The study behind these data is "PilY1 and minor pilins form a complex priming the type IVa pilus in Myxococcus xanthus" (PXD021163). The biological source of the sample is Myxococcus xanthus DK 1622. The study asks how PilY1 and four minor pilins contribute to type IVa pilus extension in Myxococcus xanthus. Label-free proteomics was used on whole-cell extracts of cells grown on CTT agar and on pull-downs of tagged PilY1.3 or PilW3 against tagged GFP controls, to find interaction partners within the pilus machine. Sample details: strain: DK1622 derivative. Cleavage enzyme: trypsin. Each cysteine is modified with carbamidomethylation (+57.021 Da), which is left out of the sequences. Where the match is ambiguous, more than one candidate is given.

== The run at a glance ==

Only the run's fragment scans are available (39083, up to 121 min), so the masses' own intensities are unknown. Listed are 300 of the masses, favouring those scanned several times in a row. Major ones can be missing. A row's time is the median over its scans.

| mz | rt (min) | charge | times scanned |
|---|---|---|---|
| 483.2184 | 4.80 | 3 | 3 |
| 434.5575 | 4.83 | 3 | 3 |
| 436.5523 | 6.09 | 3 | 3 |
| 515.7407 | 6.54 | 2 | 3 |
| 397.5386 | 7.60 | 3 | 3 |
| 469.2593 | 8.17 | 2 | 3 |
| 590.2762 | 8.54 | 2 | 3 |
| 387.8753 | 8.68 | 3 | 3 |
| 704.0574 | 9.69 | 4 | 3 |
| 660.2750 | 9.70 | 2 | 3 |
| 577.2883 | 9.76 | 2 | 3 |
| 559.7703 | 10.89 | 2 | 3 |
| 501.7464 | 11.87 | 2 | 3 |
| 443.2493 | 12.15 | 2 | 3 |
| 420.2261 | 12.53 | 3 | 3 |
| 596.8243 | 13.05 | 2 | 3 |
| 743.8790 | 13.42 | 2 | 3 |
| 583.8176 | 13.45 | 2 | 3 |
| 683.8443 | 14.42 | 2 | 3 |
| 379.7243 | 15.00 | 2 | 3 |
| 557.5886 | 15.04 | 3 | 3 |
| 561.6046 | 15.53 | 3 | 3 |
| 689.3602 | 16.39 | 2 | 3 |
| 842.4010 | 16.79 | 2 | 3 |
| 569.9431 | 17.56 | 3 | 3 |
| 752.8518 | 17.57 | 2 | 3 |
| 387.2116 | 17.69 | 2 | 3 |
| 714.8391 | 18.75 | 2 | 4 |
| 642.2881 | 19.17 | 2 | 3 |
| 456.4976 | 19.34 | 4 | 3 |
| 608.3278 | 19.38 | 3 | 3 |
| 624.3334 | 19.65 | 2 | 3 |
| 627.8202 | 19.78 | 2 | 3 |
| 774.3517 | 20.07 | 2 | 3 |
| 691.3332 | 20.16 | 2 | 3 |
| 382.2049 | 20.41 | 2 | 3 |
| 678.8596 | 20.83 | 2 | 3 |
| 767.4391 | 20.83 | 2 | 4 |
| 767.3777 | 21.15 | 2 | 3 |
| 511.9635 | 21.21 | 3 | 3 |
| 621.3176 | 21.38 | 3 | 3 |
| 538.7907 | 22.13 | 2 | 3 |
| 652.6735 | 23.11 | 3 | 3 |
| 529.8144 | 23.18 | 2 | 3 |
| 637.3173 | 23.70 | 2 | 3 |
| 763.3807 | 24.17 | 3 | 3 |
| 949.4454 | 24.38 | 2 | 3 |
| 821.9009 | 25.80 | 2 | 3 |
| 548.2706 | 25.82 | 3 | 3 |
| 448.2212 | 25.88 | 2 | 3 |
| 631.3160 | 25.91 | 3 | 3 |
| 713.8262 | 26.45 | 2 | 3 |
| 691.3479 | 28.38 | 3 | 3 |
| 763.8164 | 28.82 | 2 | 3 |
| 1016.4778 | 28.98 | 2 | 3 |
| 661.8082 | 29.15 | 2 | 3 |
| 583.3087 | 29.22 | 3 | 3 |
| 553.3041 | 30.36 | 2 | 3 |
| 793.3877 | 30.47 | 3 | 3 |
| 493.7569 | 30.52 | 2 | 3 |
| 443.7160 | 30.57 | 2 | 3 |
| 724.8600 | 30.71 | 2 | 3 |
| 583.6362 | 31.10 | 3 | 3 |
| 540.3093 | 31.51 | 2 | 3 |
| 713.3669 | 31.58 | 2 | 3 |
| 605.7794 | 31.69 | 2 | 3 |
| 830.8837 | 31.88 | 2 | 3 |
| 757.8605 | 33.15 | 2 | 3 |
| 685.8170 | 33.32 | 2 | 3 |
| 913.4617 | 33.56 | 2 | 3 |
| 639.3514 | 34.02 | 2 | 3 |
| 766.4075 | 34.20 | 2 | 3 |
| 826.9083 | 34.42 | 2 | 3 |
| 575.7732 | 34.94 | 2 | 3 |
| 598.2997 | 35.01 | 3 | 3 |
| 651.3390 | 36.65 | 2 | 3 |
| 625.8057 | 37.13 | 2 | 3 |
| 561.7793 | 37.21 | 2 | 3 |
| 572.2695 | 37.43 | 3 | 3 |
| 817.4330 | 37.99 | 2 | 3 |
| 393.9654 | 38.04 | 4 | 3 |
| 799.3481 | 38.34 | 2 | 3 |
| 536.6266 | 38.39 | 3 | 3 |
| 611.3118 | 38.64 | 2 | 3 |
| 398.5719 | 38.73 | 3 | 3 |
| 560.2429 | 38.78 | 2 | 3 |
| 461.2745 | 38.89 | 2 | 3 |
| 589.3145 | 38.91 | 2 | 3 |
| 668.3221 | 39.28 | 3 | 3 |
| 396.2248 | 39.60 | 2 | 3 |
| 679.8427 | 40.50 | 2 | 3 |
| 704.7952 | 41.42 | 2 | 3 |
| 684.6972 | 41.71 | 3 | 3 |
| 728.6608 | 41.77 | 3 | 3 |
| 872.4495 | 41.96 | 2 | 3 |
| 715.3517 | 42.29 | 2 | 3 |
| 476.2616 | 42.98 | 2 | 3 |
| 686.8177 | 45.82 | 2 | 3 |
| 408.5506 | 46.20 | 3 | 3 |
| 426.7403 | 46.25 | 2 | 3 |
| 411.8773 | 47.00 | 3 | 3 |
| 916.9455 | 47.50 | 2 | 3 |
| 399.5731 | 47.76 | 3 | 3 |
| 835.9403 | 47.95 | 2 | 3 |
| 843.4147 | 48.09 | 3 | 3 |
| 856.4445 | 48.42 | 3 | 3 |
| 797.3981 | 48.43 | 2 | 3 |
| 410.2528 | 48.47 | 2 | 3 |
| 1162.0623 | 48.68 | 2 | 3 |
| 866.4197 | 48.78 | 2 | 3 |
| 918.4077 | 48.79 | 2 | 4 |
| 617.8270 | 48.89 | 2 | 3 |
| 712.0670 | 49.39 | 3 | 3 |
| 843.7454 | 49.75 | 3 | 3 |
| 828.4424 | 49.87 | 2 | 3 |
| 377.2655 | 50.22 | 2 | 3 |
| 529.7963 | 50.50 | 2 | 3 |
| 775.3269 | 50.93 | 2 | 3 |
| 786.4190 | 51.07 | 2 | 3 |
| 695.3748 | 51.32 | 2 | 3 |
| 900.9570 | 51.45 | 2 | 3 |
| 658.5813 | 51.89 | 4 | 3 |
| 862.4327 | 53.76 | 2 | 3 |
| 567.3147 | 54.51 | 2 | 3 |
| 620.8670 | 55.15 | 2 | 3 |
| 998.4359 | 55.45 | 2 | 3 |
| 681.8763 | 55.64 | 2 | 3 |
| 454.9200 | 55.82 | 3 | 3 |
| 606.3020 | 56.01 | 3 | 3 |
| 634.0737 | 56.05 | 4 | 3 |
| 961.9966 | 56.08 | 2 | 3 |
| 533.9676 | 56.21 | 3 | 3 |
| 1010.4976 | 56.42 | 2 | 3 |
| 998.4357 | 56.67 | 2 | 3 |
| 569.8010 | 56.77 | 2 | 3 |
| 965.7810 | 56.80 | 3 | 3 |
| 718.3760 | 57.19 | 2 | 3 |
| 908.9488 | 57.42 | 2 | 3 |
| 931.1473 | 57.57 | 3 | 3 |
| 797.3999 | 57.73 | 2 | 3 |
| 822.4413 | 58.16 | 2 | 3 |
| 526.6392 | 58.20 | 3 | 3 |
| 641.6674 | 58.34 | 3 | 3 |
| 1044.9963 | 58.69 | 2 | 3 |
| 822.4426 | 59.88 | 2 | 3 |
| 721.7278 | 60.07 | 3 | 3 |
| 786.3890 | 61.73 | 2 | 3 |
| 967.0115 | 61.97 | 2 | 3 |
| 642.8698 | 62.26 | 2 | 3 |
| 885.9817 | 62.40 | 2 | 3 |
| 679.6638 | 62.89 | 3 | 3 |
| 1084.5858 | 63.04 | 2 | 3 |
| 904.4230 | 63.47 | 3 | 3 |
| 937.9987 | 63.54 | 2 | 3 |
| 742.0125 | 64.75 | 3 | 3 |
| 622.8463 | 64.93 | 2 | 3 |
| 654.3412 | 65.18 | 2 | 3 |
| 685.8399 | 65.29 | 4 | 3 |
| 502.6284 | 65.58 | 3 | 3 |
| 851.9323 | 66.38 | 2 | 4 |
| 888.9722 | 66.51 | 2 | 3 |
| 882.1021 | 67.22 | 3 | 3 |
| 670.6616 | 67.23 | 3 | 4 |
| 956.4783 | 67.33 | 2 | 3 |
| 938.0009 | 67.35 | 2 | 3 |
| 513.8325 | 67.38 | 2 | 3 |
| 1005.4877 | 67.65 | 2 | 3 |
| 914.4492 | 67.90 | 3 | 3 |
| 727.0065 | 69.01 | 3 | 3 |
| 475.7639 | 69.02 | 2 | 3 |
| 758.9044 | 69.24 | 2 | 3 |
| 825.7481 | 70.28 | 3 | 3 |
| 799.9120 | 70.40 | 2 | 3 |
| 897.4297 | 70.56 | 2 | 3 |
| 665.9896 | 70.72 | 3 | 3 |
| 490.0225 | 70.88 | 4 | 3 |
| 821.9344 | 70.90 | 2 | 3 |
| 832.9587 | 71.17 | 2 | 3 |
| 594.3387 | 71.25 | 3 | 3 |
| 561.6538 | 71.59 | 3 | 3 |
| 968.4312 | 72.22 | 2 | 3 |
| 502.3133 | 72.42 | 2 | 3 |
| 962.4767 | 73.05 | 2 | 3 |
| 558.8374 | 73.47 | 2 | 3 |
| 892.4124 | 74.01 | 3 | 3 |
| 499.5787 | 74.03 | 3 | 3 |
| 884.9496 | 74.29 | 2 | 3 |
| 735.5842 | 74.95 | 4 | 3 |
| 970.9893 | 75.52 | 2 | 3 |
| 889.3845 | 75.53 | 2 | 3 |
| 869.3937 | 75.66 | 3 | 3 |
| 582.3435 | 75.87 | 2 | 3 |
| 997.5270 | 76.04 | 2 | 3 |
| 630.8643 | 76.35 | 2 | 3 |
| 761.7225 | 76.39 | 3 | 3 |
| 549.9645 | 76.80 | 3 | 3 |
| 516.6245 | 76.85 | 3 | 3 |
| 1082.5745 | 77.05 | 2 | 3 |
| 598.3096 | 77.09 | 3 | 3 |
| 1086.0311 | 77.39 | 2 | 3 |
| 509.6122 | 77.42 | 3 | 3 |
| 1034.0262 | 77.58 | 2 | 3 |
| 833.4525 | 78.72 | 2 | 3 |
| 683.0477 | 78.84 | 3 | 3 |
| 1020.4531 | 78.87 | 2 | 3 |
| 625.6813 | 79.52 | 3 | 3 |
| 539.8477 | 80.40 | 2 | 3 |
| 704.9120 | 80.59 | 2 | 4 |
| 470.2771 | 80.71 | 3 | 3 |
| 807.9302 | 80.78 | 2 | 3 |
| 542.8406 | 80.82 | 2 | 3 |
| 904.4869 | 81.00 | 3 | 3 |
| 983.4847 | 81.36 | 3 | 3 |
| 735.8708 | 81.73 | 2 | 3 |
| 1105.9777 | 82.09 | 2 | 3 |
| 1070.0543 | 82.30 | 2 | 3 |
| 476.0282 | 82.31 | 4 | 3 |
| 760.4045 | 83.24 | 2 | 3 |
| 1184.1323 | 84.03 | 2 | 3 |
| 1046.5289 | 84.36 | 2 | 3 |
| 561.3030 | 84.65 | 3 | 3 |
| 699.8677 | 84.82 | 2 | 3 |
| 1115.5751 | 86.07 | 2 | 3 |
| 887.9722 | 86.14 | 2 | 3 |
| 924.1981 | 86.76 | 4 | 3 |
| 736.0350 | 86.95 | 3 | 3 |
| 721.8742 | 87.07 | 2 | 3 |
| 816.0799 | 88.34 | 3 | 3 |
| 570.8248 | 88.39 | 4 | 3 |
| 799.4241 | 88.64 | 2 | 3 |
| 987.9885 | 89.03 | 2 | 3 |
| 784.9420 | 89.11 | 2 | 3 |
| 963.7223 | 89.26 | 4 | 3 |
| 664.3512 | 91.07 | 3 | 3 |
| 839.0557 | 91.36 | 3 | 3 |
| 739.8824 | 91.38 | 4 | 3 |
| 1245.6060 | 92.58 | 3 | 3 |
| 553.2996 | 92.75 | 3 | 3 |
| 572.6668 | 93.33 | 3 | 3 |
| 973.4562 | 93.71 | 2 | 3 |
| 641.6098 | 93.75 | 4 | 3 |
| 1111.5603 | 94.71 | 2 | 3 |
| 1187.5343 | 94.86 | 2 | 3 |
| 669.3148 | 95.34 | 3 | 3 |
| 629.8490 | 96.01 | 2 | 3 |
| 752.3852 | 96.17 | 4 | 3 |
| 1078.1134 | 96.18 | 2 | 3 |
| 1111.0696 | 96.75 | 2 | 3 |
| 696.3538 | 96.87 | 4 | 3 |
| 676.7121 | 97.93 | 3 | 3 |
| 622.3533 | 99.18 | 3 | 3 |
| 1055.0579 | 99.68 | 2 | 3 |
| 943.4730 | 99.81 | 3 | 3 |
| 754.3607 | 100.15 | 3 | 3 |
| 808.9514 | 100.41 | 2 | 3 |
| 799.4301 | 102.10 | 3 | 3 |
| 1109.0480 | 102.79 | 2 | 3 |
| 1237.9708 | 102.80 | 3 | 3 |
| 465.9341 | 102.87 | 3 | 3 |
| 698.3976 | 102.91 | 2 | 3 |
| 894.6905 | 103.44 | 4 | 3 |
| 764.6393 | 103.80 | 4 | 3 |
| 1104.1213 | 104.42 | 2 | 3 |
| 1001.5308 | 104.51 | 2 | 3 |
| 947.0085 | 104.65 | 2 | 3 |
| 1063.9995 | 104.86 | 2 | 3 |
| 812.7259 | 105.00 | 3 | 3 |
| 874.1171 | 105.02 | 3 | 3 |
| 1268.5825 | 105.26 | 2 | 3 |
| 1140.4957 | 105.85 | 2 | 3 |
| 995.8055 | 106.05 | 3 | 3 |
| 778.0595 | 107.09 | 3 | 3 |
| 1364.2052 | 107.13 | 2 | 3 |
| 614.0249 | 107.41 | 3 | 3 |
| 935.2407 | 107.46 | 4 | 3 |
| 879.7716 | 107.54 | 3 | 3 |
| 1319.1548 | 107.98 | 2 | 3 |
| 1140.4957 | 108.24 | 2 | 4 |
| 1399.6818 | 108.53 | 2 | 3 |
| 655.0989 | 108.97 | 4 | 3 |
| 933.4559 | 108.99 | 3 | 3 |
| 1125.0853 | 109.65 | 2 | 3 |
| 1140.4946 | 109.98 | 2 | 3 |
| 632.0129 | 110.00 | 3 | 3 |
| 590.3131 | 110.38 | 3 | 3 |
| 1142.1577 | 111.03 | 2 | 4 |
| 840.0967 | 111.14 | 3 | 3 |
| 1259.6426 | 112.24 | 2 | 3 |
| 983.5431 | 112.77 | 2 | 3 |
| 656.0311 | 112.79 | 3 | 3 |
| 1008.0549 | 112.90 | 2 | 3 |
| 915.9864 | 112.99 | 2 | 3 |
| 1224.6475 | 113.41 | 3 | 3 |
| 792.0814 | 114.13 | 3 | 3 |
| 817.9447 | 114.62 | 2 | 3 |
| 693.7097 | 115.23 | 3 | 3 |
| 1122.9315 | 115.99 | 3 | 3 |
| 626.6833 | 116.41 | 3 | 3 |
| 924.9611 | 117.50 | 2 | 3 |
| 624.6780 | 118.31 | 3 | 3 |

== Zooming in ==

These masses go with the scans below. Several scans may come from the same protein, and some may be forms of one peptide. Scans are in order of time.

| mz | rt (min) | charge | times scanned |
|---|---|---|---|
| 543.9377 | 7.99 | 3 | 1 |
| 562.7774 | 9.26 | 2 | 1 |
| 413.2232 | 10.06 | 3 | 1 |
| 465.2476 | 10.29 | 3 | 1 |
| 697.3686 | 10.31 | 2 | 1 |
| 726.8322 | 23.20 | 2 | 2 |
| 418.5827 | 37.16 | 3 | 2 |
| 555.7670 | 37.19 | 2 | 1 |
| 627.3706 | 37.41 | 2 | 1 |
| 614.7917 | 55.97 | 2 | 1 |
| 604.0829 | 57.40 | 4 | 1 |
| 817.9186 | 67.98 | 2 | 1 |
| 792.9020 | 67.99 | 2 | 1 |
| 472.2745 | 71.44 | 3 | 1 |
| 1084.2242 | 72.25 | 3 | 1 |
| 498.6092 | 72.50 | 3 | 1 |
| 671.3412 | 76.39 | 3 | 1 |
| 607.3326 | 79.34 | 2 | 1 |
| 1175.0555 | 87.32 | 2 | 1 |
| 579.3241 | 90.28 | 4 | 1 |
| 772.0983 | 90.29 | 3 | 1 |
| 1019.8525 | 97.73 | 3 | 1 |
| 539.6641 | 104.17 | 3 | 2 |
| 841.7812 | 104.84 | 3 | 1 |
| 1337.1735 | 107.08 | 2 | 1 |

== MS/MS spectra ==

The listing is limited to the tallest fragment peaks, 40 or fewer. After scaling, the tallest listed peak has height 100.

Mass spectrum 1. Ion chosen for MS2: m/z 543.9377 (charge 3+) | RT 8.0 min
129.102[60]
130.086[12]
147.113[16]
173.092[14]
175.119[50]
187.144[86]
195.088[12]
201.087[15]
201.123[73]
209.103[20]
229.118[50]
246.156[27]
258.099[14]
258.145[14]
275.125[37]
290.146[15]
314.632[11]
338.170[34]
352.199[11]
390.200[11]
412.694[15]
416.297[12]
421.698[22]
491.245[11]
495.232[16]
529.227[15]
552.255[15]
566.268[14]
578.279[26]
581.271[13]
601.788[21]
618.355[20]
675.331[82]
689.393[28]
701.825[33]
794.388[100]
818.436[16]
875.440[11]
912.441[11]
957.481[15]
Peaks accounted for: 147.113 -> y1, 390.200 -> y3, 491.245 -> y4, 578.279 -> y5, 675.331 -> y6, 338.170 -> y6 2+, 875.440 -> y8, 352.199 -> b3, 421.698 -> b7 2+, 129.102 -> y1-H2O, 130.086 -> y1-NH3, 258.145 -> y2-H2O, 412.694 -> b7-H2O 2+, 187.144 -> a2, 529.227 -> internal PSTNE
Best hit: TIHHHESLPSTNEK
P(correct): 0.99

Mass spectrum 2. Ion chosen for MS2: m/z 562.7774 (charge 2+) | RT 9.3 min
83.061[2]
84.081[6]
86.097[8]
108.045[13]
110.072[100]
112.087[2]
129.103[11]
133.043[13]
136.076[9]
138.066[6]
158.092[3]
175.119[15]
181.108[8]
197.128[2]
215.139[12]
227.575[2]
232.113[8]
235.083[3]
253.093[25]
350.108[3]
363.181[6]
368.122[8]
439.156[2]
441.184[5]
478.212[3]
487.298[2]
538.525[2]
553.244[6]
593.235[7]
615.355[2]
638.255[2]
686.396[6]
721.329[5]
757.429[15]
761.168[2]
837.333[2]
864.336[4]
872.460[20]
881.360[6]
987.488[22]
Peaks accounted for: 175.119 -> y1, 487.298 -> y4, 615.355 -> y5, 686.396 -> y6, 757.429 -> y7, 872.460 -> y8, 987.488 -> y9, 253.093 -> b2, 368.122 -> b3, 439.156 -> b4, 638.255 -> b6, 158.092 -> y1-NH3, 235.083 -> b2-H2O, 350.108 -> b3-H2O, 86.097 -> immonium L/I, 110.072 -> immonium H, 112.087 -> immonium R-NH3
Best hit: HDDAAQAQLR
P(correct): 0.99

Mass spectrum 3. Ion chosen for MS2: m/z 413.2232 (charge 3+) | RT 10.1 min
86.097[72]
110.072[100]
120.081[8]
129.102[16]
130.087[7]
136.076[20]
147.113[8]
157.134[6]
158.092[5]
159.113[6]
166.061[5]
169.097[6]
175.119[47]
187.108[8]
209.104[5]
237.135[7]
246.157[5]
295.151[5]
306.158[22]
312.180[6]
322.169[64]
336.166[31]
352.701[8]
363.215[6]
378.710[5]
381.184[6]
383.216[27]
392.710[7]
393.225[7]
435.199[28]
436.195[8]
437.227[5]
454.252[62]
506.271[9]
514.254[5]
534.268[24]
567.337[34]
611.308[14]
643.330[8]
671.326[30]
Peaks accounted for: 175.119 -> y1, 312.180 -> y2, 383.216 -> y3, 454.252 -> y4, 567.337 -> y5, 352.701 -> y6 2+, 435.199 -> b3, 534.268 -> b4, 671.326 -> b5, 336.166 -> b5 2+, 392.710 -> b6 2+, 158.092 -> y1-NH3, 295.151 -> y2-NH3, 437.227 -> y4-NH3, 506.271 -> a4, 643.330 -> a5, 209.104 -> internal AH, 237.135 -> internal VH, 393.225 -> internal HLAA, 86.097 -> immonium L/I, 110.072 -> immonium H, 136.076 -> immonium Y
Best hit: YRDVHLAAHR
P(correct): 0.99

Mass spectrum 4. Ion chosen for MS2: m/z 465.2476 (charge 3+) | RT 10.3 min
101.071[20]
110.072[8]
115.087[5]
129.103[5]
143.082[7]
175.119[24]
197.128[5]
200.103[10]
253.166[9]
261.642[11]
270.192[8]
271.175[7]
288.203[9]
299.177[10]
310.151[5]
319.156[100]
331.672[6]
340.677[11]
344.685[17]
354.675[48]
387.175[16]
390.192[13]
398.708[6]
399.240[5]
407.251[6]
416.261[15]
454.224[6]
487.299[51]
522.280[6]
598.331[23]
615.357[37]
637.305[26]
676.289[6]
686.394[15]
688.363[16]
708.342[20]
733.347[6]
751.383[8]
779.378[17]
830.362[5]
Relative to scan 2, the neutral mass is about 269.18 Da heavier. Recurring here: scan 2's y1, y4, y5 and y6. Moved by the same mass: scan 2's b2 to 522.280 (b4 here), b3 to 637.305 (b5 here), b4 to 708.342 (b6 here).
Peaks accounted for: 175.119 -> y1, 288.203 -> y2, 416.261 -> y3, 487.299 -> y4, 615.357 -> y5, 686.394 -> y6, 270.192 -> b2, 407.251 -> b3, 522.280 -> b4, 261.642 -> b4 2+, 637.305 -> b5, 319.156 -> b5 2+, 708.342 -> b6, 354.675 -> b6 2+, 779.378 -> b7, 390.192 -> b7 2+, 454.224 -> b8 2+, 271.175 -> y2-NH3, 598.331 -> y5-NH3, 253.166 -> b2-NH3, 310.151 -> b5-H2O 2+, 751.383 -> a7, 115.087 -> internal AA-CO, 143.082 -> internal AA, 200.103 -> internal AQ, 101.071 -> immonium Q, 110.072 -> immonium H
Best hit: LRHDDAAQAQLR
P(correct): 0.99

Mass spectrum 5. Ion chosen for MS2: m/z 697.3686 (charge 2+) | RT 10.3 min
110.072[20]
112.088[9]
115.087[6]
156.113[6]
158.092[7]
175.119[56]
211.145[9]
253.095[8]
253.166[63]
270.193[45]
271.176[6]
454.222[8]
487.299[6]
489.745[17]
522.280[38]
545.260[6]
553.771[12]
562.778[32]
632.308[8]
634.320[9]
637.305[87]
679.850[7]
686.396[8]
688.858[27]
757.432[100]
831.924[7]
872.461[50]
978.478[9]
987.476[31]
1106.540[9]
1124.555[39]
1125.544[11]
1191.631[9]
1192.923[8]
The same neutral mass as scan 4, in a different charge state and at about the same time. Shared peaks include that scan's b2, b4, b5, b8 2+, y1, y4 and y6.
Peaks accounted for: 175.119 -> y1, 487.299 -> y4, 686.396 -> y6, 757.432 -> y7, 872.461 -> y8, 987.476 -> y9, 1124.555 -> y10, 562.778 -> y10 2+, 270.193 -> b2, 522.280 -> b4, 637.305 -> b5, 454.222 -> b8 2+, 978.478 -> b9, 489.745 -> b9 2+, 1106.540 -> b10, 553.771 -> b10 2+, 158.092 -> y1-NH3, 271.176 -> y2-NH3, 632.308 -> y11-NH3 2+, 253.166 -> b2-NH3, 545.260 -> b10-NH3 2+, 688.858 -> precursor-NH3 2+, 253.095 -> internal HD, 110.072 -> immonium H, 112.088 -> immonium R-NH3
Best hit: LRHDDAAQAQLR
P(correct): 0.99

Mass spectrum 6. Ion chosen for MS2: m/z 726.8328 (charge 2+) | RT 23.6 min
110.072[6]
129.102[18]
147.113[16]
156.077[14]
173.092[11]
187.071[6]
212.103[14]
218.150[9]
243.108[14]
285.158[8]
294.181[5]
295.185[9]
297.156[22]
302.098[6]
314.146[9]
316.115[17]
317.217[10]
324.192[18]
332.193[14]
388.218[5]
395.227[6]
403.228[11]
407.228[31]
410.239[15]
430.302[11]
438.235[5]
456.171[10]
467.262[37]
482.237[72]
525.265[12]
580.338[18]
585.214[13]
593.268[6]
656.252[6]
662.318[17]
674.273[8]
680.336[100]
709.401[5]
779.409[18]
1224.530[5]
Peaks accounted for: 156.077 -> y1, 243.108 -> y2, 314.146 -> y3, 482.237 -> y5, 680.336 -> y7, 779.409 -> y8, 173.092 -> b2, 662.318 -> y7-H2O, 212.103 -> b3-H2O, 456.171 -> b5-H2O, 585.214 -> b6-H2O, 656.252 -> b7-H2O, 187.071 -> internal GE, 302.098 -> internal GED, 316.115 -> internal DEA, 395.227 -> internal VPTP, 438.235 -> internal PTPAA, 525.265 -> internal PTPAAS, 110.072 -> immonium H
Best hit: ATGEDEAVPTPAASH
P(correct): 0.99

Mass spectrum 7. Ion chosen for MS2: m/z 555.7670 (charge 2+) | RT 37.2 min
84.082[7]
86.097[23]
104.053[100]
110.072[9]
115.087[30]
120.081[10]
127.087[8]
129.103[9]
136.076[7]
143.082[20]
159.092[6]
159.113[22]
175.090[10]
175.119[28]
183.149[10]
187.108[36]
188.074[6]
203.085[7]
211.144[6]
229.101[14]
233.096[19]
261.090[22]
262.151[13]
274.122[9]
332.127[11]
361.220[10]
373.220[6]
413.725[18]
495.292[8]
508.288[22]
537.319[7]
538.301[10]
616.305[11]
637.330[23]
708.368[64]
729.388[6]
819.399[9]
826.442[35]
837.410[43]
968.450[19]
Peaks accounted for: 175.119 -> y1, 262.151 -> y2, 361.220 -> y3, 508.288 -> y4, 637.330 -> y5, 708.368 -> y6, 837.410 -> y7, 968.450 -> y8, 143.082 -> b2, 274.122 -> b3, 819.399 -> y7-H2O, 115.087 -> a2, 175.090 -> internal AM-CO, 203.085 -> internal AM, 233.096 -> internal ME-CO, 261.090 -> internal ME, 332.127 -> internal AME, 104.053 -> immonium M, 120.081 -> immonium F
Best hit: AAMEAEFVSR
P(correct): 0.99
Probably co-isolated: SVVPLQDTPR, 2+, precursor 556.31. Ions: 187.108 -> b2, 373.220 -> y3, 616.305 -> y5, 729.388 -> y6, 826.442 -> y7

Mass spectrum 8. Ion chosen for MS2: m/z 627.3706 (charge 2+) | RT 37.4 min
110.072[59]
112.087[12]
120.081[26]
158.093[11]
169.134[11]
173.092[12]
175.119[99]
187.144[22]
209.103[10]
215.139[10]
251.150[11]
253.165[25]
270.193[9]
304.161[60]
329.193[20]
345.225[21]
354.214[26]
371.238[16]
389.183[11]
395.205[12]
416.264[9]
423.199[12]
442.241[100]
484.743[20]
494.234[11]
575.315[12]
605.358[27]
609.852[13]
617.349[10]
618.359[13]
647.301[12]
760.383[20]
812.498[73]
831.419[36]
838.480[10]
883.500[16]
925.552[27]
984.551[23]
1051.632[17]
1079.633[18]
Peaks accounted for: 175.119 -> y1, 345.225 -> y3, 416.264 -> y4, 925.552 -> y9, 173.092 -> b2, 329.193 -> b3, 838.480 -> b8, 1079.633 -> b11, 158.093 -> y1-NH3, 1051.632 -> a11, 618.359 -> precursor-H2O 2+, 112.087 -> immonium R-NH3
Best hit: ATRPGILEAAVR
P(correct): 0.90

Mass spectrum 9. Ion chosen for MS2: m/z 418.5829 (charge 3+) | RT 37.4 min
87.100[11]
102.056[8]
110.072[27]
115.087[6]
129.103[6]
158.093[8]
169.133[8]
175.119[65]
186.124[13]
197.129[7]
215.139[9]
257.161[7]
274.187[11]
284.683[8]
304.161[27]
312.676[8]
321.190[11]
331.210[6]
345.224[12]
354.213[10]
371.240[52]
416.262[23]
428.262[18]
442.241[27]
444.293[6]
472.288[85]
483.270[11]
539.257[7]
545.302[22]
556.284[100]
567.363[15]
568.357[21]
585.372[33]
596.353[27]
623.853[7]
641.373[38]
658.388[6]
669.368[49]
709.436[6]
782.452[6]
Same neutral mass as scan 8, in a different charge state and at about the same time. Shared peaks include that scan's y1, y3 and y4.
Peaks accounted for: 175.119 -> y1, 274.187 -> y2, 345.224 -> y3, 416.262 -> y4, 545.302 -> y5, 658.388 -> y6, 483.270 -> b5, 596.353 -> b6, 709.436 -> b7, 158.093 -> y1-NH3, 257.161 -> y2-NH3, 568.357 -> a6, 102.056 -> immonium E
Best hit: ATRPGILEAAVR
P(correct): 0.99

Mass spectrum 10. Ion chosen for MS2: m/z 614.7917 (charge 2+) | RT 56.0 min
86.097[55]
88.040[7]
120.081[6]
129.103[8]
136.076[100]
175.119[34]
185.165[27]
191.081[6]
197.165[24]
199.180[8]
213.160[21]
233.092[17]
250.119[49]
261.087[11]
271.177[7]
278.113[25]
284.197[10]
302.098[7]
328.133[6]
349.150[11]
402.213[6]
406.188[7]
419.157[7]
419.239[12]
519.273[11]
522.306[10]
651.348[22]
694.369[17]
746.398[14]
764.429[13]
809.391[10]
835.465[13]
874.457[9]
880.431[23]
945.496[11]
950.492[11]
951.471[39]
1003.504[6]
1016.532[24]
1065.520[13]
Peaks accounted for: 175.119 -> y1, 419.239 -> y3, 694.369 -> y5, 809.391 -> y6, 880.431 -> y7, 951.471 -> y8, 278.113 -> b2, 349.150 -> b3, 402.213 -> y3-NH3, 261.087 -> b2-NH3, 250.119 -> a2, 88.040 -> immonium D, 120.081 -> immonium F, 136.076 -> immonium Y
Best hit: NYAADQFPFR
P(correct): 0.99
Probably co-isolated: VLAAQNLLCAR, 2+, precursor 614.85. Ions: 213.160 -> b2, 284.197 -> b3, 406.188 -> y3, 519.273 -> y4, 746.398 -> y6, 874.457 -> y7, 945.496 -> y8, 1016.532 -> y9

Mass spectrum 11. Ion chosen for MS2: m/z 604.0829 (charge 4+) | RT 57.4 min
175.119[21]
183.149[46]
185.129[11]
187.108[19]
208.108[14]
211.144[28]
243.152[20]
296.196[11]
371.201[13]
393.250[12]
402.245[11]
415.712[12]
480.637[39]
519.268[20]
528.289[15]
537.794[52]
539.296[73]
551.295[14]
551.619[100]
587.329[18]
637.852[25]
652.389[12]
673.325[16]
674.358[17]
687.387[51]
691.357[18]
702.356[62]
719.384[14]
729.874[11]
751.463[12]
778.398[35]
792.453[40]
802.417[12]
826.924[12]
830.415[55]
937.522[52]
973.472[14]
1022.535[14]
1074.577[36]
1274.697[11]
Peaks accounted for: 175.119 -> y1, 402.245 -> y3, 652.389 -> y5, 751.463 -> y6, 937.522 -> y8, 1074.577 -> y9, 537.794 -> y9 2+, 587.329 -> y10 2+, 1274.697 -> y11, 637.852 -> y11 2+, 687.387 -> y12 2+, 792.453 -> y14 2+, 371.201 -> b3, 539.296 -> b5, 702.356 -> b6, 830.415 -> b7, 415.712 -> b7 2+, 1022.535 -> b9-H2O, 187.108 -> a2, 674.358 -> a6, 802.417 -> a7, 183.149 -> internal PI-CO, 211.144 -> internal PI
Best hit: DVRPAYQPIVTVHGEVLHNLR
P(correct): 0.99

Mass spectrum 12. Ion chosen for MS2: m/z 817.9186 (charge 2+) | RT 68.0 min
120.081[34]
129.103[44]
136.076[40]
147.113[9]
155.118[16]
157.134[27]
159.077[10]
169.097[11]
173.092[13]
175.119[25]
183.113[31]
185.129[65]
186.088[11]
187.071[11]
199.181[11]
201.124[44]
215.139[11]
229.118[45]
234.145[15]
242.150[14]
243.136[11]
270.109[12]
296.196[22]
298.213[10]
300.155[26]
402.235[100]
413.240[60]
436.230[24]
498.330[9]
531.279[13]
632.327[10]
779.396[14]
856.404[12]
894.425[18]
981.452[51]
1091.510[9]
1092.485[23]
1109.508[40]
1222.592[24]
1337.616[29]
Peaks accounted for: 147.113 -> y1, 234.145 -> y2, 402.235 -> y4, 531.279 -> y5, 632.327 -> y6, 779.396 -> y7, 894.425 -> y8, 981.452 -> y9, 1109.508 -> y10, 1222.592 -> y11, 1337.616 -> y12, 185.129 -> b2, 298.213 -> b3, 413.240 -> b4, 129.103 -> y1-H2O, 1091.510 -> y10-H2O, 1092.485 -> y10-NH3, 157.134 -> a2, 159.077 -> internal AS, 169.097 -> internal PA, 201.124 -> internal ID-CO, 229.118 -> internal ID, 242.150 -> internal IQ, 300.155 -> internal AID, 120.081 -> immonium F
Best hit: LAIDIQSDFTEPASK
P(correct): 0.99

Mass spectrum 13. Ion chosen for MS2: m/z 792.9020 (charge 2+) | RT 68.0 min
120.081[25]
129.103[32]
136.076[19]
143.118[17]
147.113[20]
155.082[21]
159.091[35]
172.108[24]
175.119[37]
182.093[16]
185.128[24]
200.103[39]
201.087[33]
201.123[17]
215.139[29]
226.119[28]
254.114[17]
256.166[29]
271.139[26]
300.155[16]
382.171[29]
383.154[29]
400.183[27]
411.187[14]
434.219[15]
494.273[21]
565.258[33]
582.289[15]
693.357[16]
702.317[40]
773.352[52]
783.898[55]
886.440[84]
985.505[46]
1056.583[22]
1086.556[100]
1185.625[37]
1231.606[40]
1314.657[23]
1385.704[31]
Peaks accounted for: 175.119 -> y1, 434.219 -> y4, 565.258 -> y5, 702.317 -> y6, 773.352 -> y7, 886.440 -> y8, 985.505 -> y9, 1086.556 -> y10, 1185.625 -> y11, 1314.657 -> y12, 1385.704 -> y13, 693.357 -> y13 2+, 200.103 -> b2, 271.139 -> b3, 400.183 -> b4, 182.093 -> b2-H2O, 254.114 -> b3-NH3, 382.171 -> b4-H2O, 383.154 -> b4-NH3, 582.289 -> b6-H2O, 172.108 -> a2, 783.898 -> precursor-H2O 2+, 185.128 -> internal LA, 201.087 -> internal AE, 201.123 -> internal VT, 300.155 -> internal AEV
Best hit: QAAEVTVLAHMAGMR
P(correct): 0.99

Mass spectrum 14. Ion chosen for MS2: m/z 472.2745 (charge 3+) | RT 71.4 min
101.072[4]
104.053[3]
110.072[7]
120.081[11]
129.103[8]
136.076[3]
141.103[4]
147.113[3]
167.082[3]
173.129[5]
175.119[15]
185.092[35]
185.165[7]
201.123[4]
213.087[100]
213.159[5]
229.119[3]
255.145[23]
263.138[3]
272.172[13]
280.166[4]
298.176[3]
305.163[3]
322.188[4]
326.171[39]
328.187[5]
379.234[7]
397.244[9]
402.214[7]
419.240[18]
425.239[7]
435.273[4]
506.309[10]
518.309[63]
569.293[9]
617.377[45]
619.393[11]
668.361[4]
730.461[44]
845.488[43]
Peaks accounted for: 175.119 -> y1, 322.188 -> y2, 435.273 -> y3, 506.309 -> y4, 619.393 -> y5, 569.293 -> b5, 668.361 -> b6, 305.163 -> y2-NH3, 326.171 -> b6-NH3 2+, 101.072 -> immonium Q, 120.081 -> immonium F
Best hit: KLDPDVQLALFR
P(correct): 0.99

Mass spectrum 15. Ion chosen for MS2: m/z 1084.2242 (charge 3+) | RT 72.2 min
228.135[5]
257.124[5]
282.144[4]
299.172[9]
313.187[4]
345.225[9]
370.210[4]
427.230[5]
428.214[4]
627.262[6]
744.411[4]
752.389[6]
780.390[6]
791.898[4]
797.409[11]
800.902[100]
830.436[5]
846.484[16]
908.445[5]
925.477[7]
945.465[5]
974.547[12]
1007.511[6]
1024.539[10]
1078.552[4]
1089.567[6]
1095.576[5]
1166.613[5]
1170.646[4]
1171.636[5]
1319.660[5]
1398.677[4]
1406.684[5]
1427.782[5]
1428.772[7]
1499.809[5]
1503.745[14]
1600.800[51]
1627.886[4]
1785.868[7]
Peaks accounted for: 345.225 -> y3, 846.484 -> y7, 974.547 -> y8, 1089.567 -> y9, 1319.660 -> y11, 1406.684 -> y12, 1503.745 -> y13, 752.389 -> y13 2+, 1600.800 -> y14, 800.902 -> y14 2+, 1785.868 -> y16, 313.187 -> b3, 797.409 -> b7, 925.477 -> b8, 1024.539 -> b9, 1095.576 -> b10, 1166.613 -> b11, 791.898 -> y14-H2O 2+, 780.390 -> b7-NH3, 908.445 -> b8-NH3, 1007.511 -> b9-NH3, 1078.552 -> b10-NH3, 228.135 -> internal NL, 257.124 -> internal AGQ, 282.144 -> internal PPS, 299.172 -> internal QVA, 370.210 -> internal QVAA, 427.230 -> internal QIGQ, 627.262 -> internal PPSTED
Best hit: ALQEQNLQVAAGQIGQPPSTEDQPYQIAVR selected as M+1
P(correct): 0.99

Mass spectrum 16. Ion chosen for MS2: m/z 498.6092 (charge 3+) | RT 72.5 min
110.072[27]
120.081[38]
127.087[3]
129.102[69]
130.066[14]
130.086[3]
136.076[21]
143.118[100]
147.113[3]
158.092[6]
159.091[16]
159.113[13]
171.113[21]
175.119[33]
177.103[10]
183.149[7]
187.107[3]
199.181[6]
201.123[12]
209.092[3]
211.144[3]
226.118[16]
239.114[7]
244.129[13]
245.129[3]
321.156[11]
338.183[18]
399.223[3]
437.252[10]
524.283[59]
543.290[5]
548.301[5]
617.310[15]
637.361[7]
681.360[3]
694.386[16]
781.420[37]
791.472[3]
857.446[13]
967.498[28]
Peaks accounted for: 175.119 -> y1, 338.183 -> y2, 437.252 -> y3, 524.283 -> y4, 637.361 -> y5, 694.386 -> y6, 781.420 -> y7, 967.498 -> y8, 548.301 -> y9 2+, 171.113 -> b2, 399.223 -> b4, 857.446 -> b8, 158.092 -> y1-NH3, 321.156 -> y2-NH3, 143.118 -> a2, 159.113 -> internal SV-CO, 187.107 -> internal SV, 201.123 -> internal IS, 244.129 -> internal DK, 543.290 -> internal LDKW, 136.076 -> immonium Y, 159.091 -> immonium W
Best hit: GLLDKWSGISVYR
P(correct): 0.99

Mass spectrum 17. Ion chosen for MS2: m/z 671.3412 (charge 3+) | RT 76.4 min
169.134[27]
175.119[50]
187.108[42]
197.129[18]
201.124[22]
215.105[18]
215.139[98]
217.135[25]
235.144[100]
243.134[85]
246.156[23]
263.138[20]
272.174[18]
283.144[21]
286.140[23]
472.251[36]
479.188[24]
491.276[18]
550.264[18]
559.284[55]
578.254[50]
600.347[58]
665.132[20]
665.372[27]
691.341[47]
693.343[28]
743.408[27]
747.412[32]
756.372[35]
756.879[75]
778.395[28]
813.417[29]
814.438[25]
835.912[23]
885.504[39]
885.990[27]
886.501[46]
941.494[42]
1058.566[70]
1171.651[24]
Peaks accounted for: 175.119 -> y1, 600.347 -> y5, 747.412 -> y6, 941.494 -> y8, 693.343 -> y12 2+, 778.395 -> y14 2+, 835.912 -> y15 2+, 243.134 -> b2, 215.139 -> a2, 286.140 -> internal DGI
Best hit: LEVDGISEDIGHFPQSLR
P(correct): 0.90

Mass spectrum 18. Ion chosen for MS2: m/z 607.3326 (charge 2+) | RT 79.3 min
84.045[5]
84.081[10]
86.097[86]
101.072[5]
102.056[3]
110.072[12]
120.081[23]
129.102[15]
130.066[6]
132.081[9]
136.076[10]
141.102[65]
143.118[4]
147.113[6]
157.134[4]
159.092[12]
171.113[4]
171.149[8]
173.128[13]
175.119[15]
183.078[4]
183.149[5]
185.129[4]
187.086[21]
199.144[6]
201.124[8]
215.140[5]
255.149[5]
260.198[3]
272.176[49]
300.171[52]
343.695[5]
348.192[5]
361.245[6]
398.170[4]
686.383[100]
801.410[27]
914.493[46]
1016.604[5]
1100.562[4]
Peaks accounted for: 175.119 -> y1, 686.383 -> y6, 343.695 -> y6 2+, 801.410 -> y7, 914.493 -> y8, 300.171 -> b2, 272.176 -> a2, 157.134 -> internal LA-CO, 185.129 -> internal LA, 84.045 -> immonium E-H2O, 86.097 -> immonium L/I, 102.056 -> immonium E, 159.092 -> immonium W
Best hit: LWLDPTELAR
P(correct): 0.99

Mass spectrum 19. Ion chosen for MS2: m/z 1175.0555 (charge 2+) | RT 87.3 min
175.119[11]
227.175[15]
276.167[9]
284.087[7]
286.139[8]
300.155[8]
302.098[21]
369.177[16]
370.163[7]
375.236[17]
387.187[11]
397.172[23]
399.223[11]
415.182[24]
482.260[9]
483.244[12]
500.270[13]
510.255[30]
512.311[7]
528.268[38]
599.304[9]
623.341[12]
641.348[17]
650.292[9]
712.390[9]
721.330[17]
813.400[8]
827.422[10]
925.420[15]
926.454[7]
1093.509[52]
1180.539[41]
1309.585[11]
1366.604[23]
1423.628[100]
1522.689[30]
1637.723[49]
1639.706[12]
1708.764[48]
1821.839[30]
Peaks accounted for: 175.119 -> y1, 276.167 -> y2, 375.236 -> y3, 650.292 -> y5, 721.330 -> y6, 925.420 -> y8, 1093.509 -> y10, 1180.539 -> y11, 1309.585 -> y12, 1366.604 -> y13, 1423.628 -> y14, 1522.689 -> y15, 1637.723 -> y16, 1708.764 -> y17, 1821.839 -> y18, 302.098 -> b3, 415.182 -> b4, 528.268 -> b5, 641.348 -> b6, 712.390 -> b7, 827.422 -> b8, 284.087 -> b3-H2O, 397.172 -> b4-H2O, 510.255 -> b5-H2O, 623.341 -> b6-H2O, 387.187 -> a4, 500.270 -> a5, 227.175 -> internal LL, 286.139 -> internal GDL, 300.155 -> internal LAD, 399.223 -> internal GDLL
Best hit: EGDLLLADVGGESPAGFACDVTR
P(correct): 0.99

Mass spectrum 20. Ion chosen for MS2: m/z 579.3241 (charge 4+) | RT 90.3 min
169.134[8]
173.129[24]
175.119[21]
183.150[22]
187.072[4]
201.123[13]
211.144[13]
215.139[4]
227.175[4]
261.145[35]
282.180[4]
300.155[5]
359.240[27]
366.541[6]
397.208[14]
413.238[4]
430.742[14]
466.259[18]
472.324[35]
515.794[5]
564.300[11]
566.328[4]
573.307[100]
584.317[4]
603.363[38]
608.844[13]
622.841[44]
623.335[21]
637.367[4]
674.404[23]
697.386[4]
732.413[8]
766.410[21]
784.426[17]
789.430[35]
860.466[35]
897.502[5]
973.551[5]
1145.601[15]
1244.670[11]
Peaks accounted for: 175.119 -> y1, 359.240 -> y3, 472.324 -> y4, 603.363 -> y5, 674.404 -> y6, 973.551 -> y9, 789.430 -> b7, 860.466 -> b8, 430.742 -> b8 2+, 466.259 -> b9 2+, 515.794 -> b10 2+, 1145.601 -> b11, 573.307 -> b11 2+, 1244.670 -> b12, 622.841 -> b12 2+, 261.145 -> b5-H2O 2+, 564.300 -> b11-H2O 2+, 201.123 -> a2, 183.150 -> internal PL-CO, 187.072 -> internal AD, 211.144 -> internal PL, 282.180 -> internal PLA, 300.155 -> internal LAD, 397.208 -> internal PLAD
Best hit: EVRPGHLAAVDVPLADAMIALR
P(correct): 0.99

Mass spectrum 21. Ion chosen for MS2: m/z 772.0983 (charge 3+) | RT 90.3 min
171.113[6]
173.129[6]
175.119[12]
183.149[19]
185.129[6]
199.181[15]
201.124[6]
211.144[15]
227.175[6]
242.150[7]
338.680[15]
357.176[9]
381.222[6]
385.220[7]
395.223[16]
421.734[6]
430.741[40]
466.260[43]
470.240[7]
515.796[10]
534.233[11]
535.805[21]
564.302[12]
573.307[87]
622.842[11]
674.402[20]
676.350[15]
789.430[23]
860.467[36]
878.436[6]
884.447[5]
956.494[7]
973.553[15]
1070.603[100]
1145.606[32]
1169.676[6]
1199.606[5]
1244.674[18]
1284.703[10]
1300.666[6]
Same neutral mass as scan 20, in a different charge state and at about the same time. Shared peaks include scan 20's b10 2+, b11, b11 2+, b12, b12 2+, y1, y6 and y9.
Peaks accounted for: 175.119 -> y1, 674.402 -> y6, 973.553 -> y9, 1070.603 -> y10, 535.805 -> y10 2+, 1169.676 -> y11, 1284.703 -> y12, 385.220 -> b3, 676.350 -> b6, 338.680 -> b6 2+, 789.430 -> b7, 395.223 -> b7 2+, 860.467 -> b8, 430.741 -> b8 2+, 466.260 -> b9 2+, 515.796 -> b10 2+, 1145.606 -> b11, 573.307 -> b11 2+, 1244.674 -> b12, 622.842 -> b12 2+, 421.734 -> b8-H2O 2+, 564.302 -> b11-H2O 2+, 201.124 -> a2, 171.113 -> internal AV, 183.149 -> internal PL-CO, 185.129 -> internal LA, 211.144 -> internal PL, 242.150 -> internal AAV, 357.176 -> internal AAVD
Best hit: EVRPGHLAAVDVPLADAMIALR
P(correct): 0.99

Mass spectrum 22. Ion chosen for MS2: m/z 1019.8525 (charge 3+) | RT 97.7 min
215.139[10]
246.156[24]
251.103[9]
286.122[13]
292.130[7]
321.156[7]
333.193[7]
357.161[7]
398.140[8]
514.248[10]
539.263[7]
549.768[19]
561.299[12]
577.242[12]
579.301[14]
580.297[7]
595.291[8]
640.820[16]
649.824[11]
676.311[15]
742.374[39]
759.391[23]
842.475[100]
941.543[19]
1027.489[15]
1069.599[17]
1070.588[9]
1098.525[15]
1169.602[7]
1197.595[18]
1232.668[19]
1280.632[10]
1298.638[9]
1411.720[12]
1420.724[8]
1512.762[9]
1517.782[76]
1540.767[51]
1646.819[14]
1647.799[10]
Peaks accounted for: 246.156 -> y2, 561.299 -> y5, 842.475 -> y8, 941.543 -> y9, 1069.599 -> y10, 1232.668 -> y11, 1420.724 -> y13, 1517.782 -> y14, 759.391 -> y14 2+, 1646.819 -> y15, 742.374 -> b6, 1027.489 -> b9, 514.248 -> b9 2+, 1098.525 -> b10, 549.768 -> b10 2+, 1197.595 -> b11, 1298.638 -> b12, 649.824 -> b12 2+, 1411.720 -> b13, 1540.767 -> b14, 1280.632 -> b12-H2O, 640.820 -> b12-H2O 2+, 1169.602 -> a11, 215.139 -> internal TI, 286.122 -> internal PGM, 292.130 -> internal YQ, 357.161 -> internal PGMA, 577.242 -> internal PGMYQ, 676.311 -> internal PGMYQV
Best hit: LDRDLEPGMAVTIEPGMYQVPAILSDAR
P(correct): 0.99

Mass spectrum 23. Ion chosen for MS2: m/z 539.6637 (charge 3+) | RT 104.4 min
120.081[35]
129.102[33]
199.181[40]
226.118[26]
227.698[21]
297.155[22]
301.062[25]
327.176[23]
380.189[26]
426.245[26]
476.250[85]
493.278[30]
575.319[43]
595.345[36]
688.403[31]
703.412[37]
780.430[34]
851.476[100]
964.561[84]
Peaks accounted for: 476.250 -> y4, 575.319 -> y5, 688.403 -> y6, 380.189 -> b4, 493.278 -> b5, 703.412 -> b7, 129.102 -> y1-H2O
Best hit: PANPLPILIIVTNNK
P(correct): 0.90

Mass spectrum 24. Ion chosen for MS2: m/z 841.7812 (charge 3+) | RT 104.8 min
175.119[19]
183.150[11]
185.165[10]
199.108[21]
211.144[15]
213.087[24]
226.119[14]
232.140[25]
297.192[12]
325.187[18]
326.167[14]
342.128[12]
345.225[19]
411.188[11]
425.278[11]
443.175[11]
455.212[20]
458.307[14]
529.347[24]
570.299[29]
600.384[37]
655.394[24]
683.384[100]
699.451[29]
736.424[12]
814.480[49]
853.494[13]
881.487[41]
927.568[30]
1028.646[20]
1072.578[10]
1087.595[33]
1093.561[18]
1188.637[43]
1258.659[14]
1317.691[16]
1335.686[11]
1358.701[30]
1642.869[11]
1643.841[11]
Peaks accounted for: 175.119 -> y1, 232.140 -> y2, 345.225 -> y3, 458.307 -> y4, 529.347 -> y5, 600.384 -> y6, 699.451 -> y7, 814.480 -> y8, 927.568 -> y9, 1087.595 -> y10, 1188.637 -> y11, 1317.691 -> y12, 570.299 -> b6, 683.384 -> b7, 881.487 -> b9, 1093.561 -> b11, 1335.686 -> b13, 655.394 -> a7, 853.494 -> a9, 183.150 -> internal LP-CO, 199.108 -> internal PT, 211.144 -> internal LP, 213.087 -> internal PD, 411.188 -> internal PTPD, 455.212 -> internal PDLE
Best hit: GRDVAALPTPDLETCLDVAALLGR
P(correct): 0.99

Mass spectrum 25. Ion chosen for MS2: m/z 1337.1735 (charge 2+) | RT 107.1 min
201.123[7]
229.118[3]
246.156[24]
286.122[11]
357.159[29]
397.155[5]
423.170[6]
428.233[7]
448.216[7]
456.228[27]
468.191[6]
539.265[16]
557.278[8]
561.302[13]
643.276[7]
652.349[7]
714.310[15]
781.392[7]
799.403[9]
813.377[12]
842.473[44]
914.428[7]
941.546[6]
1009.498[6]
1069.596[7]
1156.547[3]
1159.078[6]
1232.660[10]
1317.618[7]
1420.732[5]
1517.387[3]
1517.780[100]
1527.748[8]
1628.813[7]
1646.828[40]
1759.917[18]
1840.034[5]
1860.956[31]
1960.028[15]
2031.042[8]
Compared with scan 22, the neutral mass is about 384.20 Da lighter. The peaks in common include that scan's y5, y8, y9, y10, y11, y13, y14 and y15. Shifted by that mass: scan 22's b9 to 643.276 (b6 here), b10 to 714.310 (b7 here), b11 to 813.377 (b8 here), b12 to 914.428 (b9 here), b14 to 1156.547 (b11 here).
Peaks accounted for: 246.156 -> y2, 448.216 -> y4, 561.302 -> y5, 842.473 -> y8, 941.546 -> y9, 1069.596 -> y10, 1232.660 -> y11, 1420.732 -> y13, 1517.780 -> y14, 1646.828 -> y15, 1759.917 -> y16, 1860.956 -> y17, 1960.028 -> y18, 2031.042 -> y19, 229.118 -> b2, 643.276 -> b6, 714.310 -> b7, 813.377 -> b8, 914.428 -> b9, 1156.547 -> b11, 1628.813 -> y15-H2O, 1009.498 -> b10-H2O, 201.123 -> a2, 286.122 -> internal PGM, 357.159 -> internal PGMA, 423.170 -> internal MYQ, 456.228 -> internal PGMAV, 557.278 -> internal PGMAVT
Best hit: DLEPGMAVTIEPGMYQVPAILSDAR
P(correct): 0.99

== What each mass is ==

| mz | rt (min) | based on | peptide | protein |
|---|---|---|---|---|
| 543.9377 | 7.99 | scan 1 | TIHHHESLPSTNEK | birA |
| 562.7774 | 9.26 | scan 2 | HDDAAQAQLR | redG |
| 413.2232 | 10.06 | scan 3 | YRDVHLAAHR | redG |
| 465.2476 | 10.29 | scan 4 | LRHDDAAQAQLR | redG |
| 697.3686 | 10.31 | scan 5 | LRHDDAAQAQLR | redG |
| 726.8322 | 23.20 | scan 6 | ATGEDEAVPTPAASH | Efflux transporter, HAE1 family, inner membrane component (Q1D2D6) |
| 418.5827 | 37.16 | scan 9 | ATRPGILEAAVR | redG |
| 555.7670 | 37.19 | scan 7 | AAMEAEFVSR | redG |
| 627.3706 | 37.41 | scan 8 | ATRPGILEAAVR | redG |
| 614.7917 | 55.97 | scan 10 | NYAADQFPFR | redG |
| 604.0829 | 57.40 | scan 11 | DVRPAYQPIVTVHGEVLHNLR | redG |
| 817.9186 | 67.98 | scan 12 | LAIDIQSDFTEPASK | histidine kinase (Q1D6C9) |
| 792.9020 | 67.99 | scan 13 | QAAEVTVLAHMAGMR | redG |
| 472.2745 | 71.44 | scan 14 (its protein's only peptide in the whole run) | KLDPDVQLALFR | histidine kinase (Q1D524) (rests on one peptide) |
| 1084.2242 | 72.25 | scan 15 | ALQEQNLQVAAGQIGQPPSTEDQPYQIAVR selected as M+1 | Efflux transporter, HAE1 family, inner membrane component (Q1D2D6) |
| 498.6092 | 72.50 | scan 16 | GLLDKWSGISVYR | histidine kinase (Q1D6C9) |
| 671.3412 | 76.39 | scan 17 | LEVDGISEDIGHFPQSLR | histidine kinase (Q1D6C9) |
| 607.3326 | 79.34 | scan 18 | LWLDPTELAR | Efflux transporter, HAE1 family, inner membrane component (Q1D2D6) |
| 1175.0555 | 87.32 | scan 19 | EGDLLLADVGGESPAGFACDVTR | redG |
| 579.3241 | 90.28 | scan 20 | EVRPGHLAAVDVPLADAMIALR | redG |
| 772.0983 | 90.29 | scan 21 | EVRPGHLAAVDVPLADAMIALR | redG |
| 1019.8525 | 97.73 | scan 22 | LDRDLEPGMAVTIEPGMYQVPAILSDAR | redG |
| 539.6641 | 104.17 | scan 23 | PANPLPILIIVTNNK | - |
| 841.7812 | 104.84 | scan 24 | GRDVAALPTPDLETCLDVAALLGR | redG |
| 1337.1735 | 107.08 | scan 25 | DLEPGMAVTIEPGMYQVPAILSDAR | redG |

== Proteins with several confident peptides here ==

- Scans 2, 3, 4, 5, 7, 8, 9, 10, 11, 13, 19, 20, 21, 22, 24 and 25: 13 peptides of Xaa-Pro aminopeptidase (redG, Q5U9F9). These scans cover residues 39-48, 117-232, 239-261, 297-306 and 376-403 of its 467 residues.
- Scans 6, 15 and 18: 3 peptides of Efflux transporter, HAE1 family, inner membrane component (MXAN_5032, Q1D2D6). These scans cover residues 188-197, 208-237 and 1034-1048 of its 1048 residues.
- Scans 12, 16 and 17: 3 peptides of histidine kinase (MXAN_3606, Q1D6C9). These scans cover residues 238-255, 334-346 and 577-591 of its 716 residues.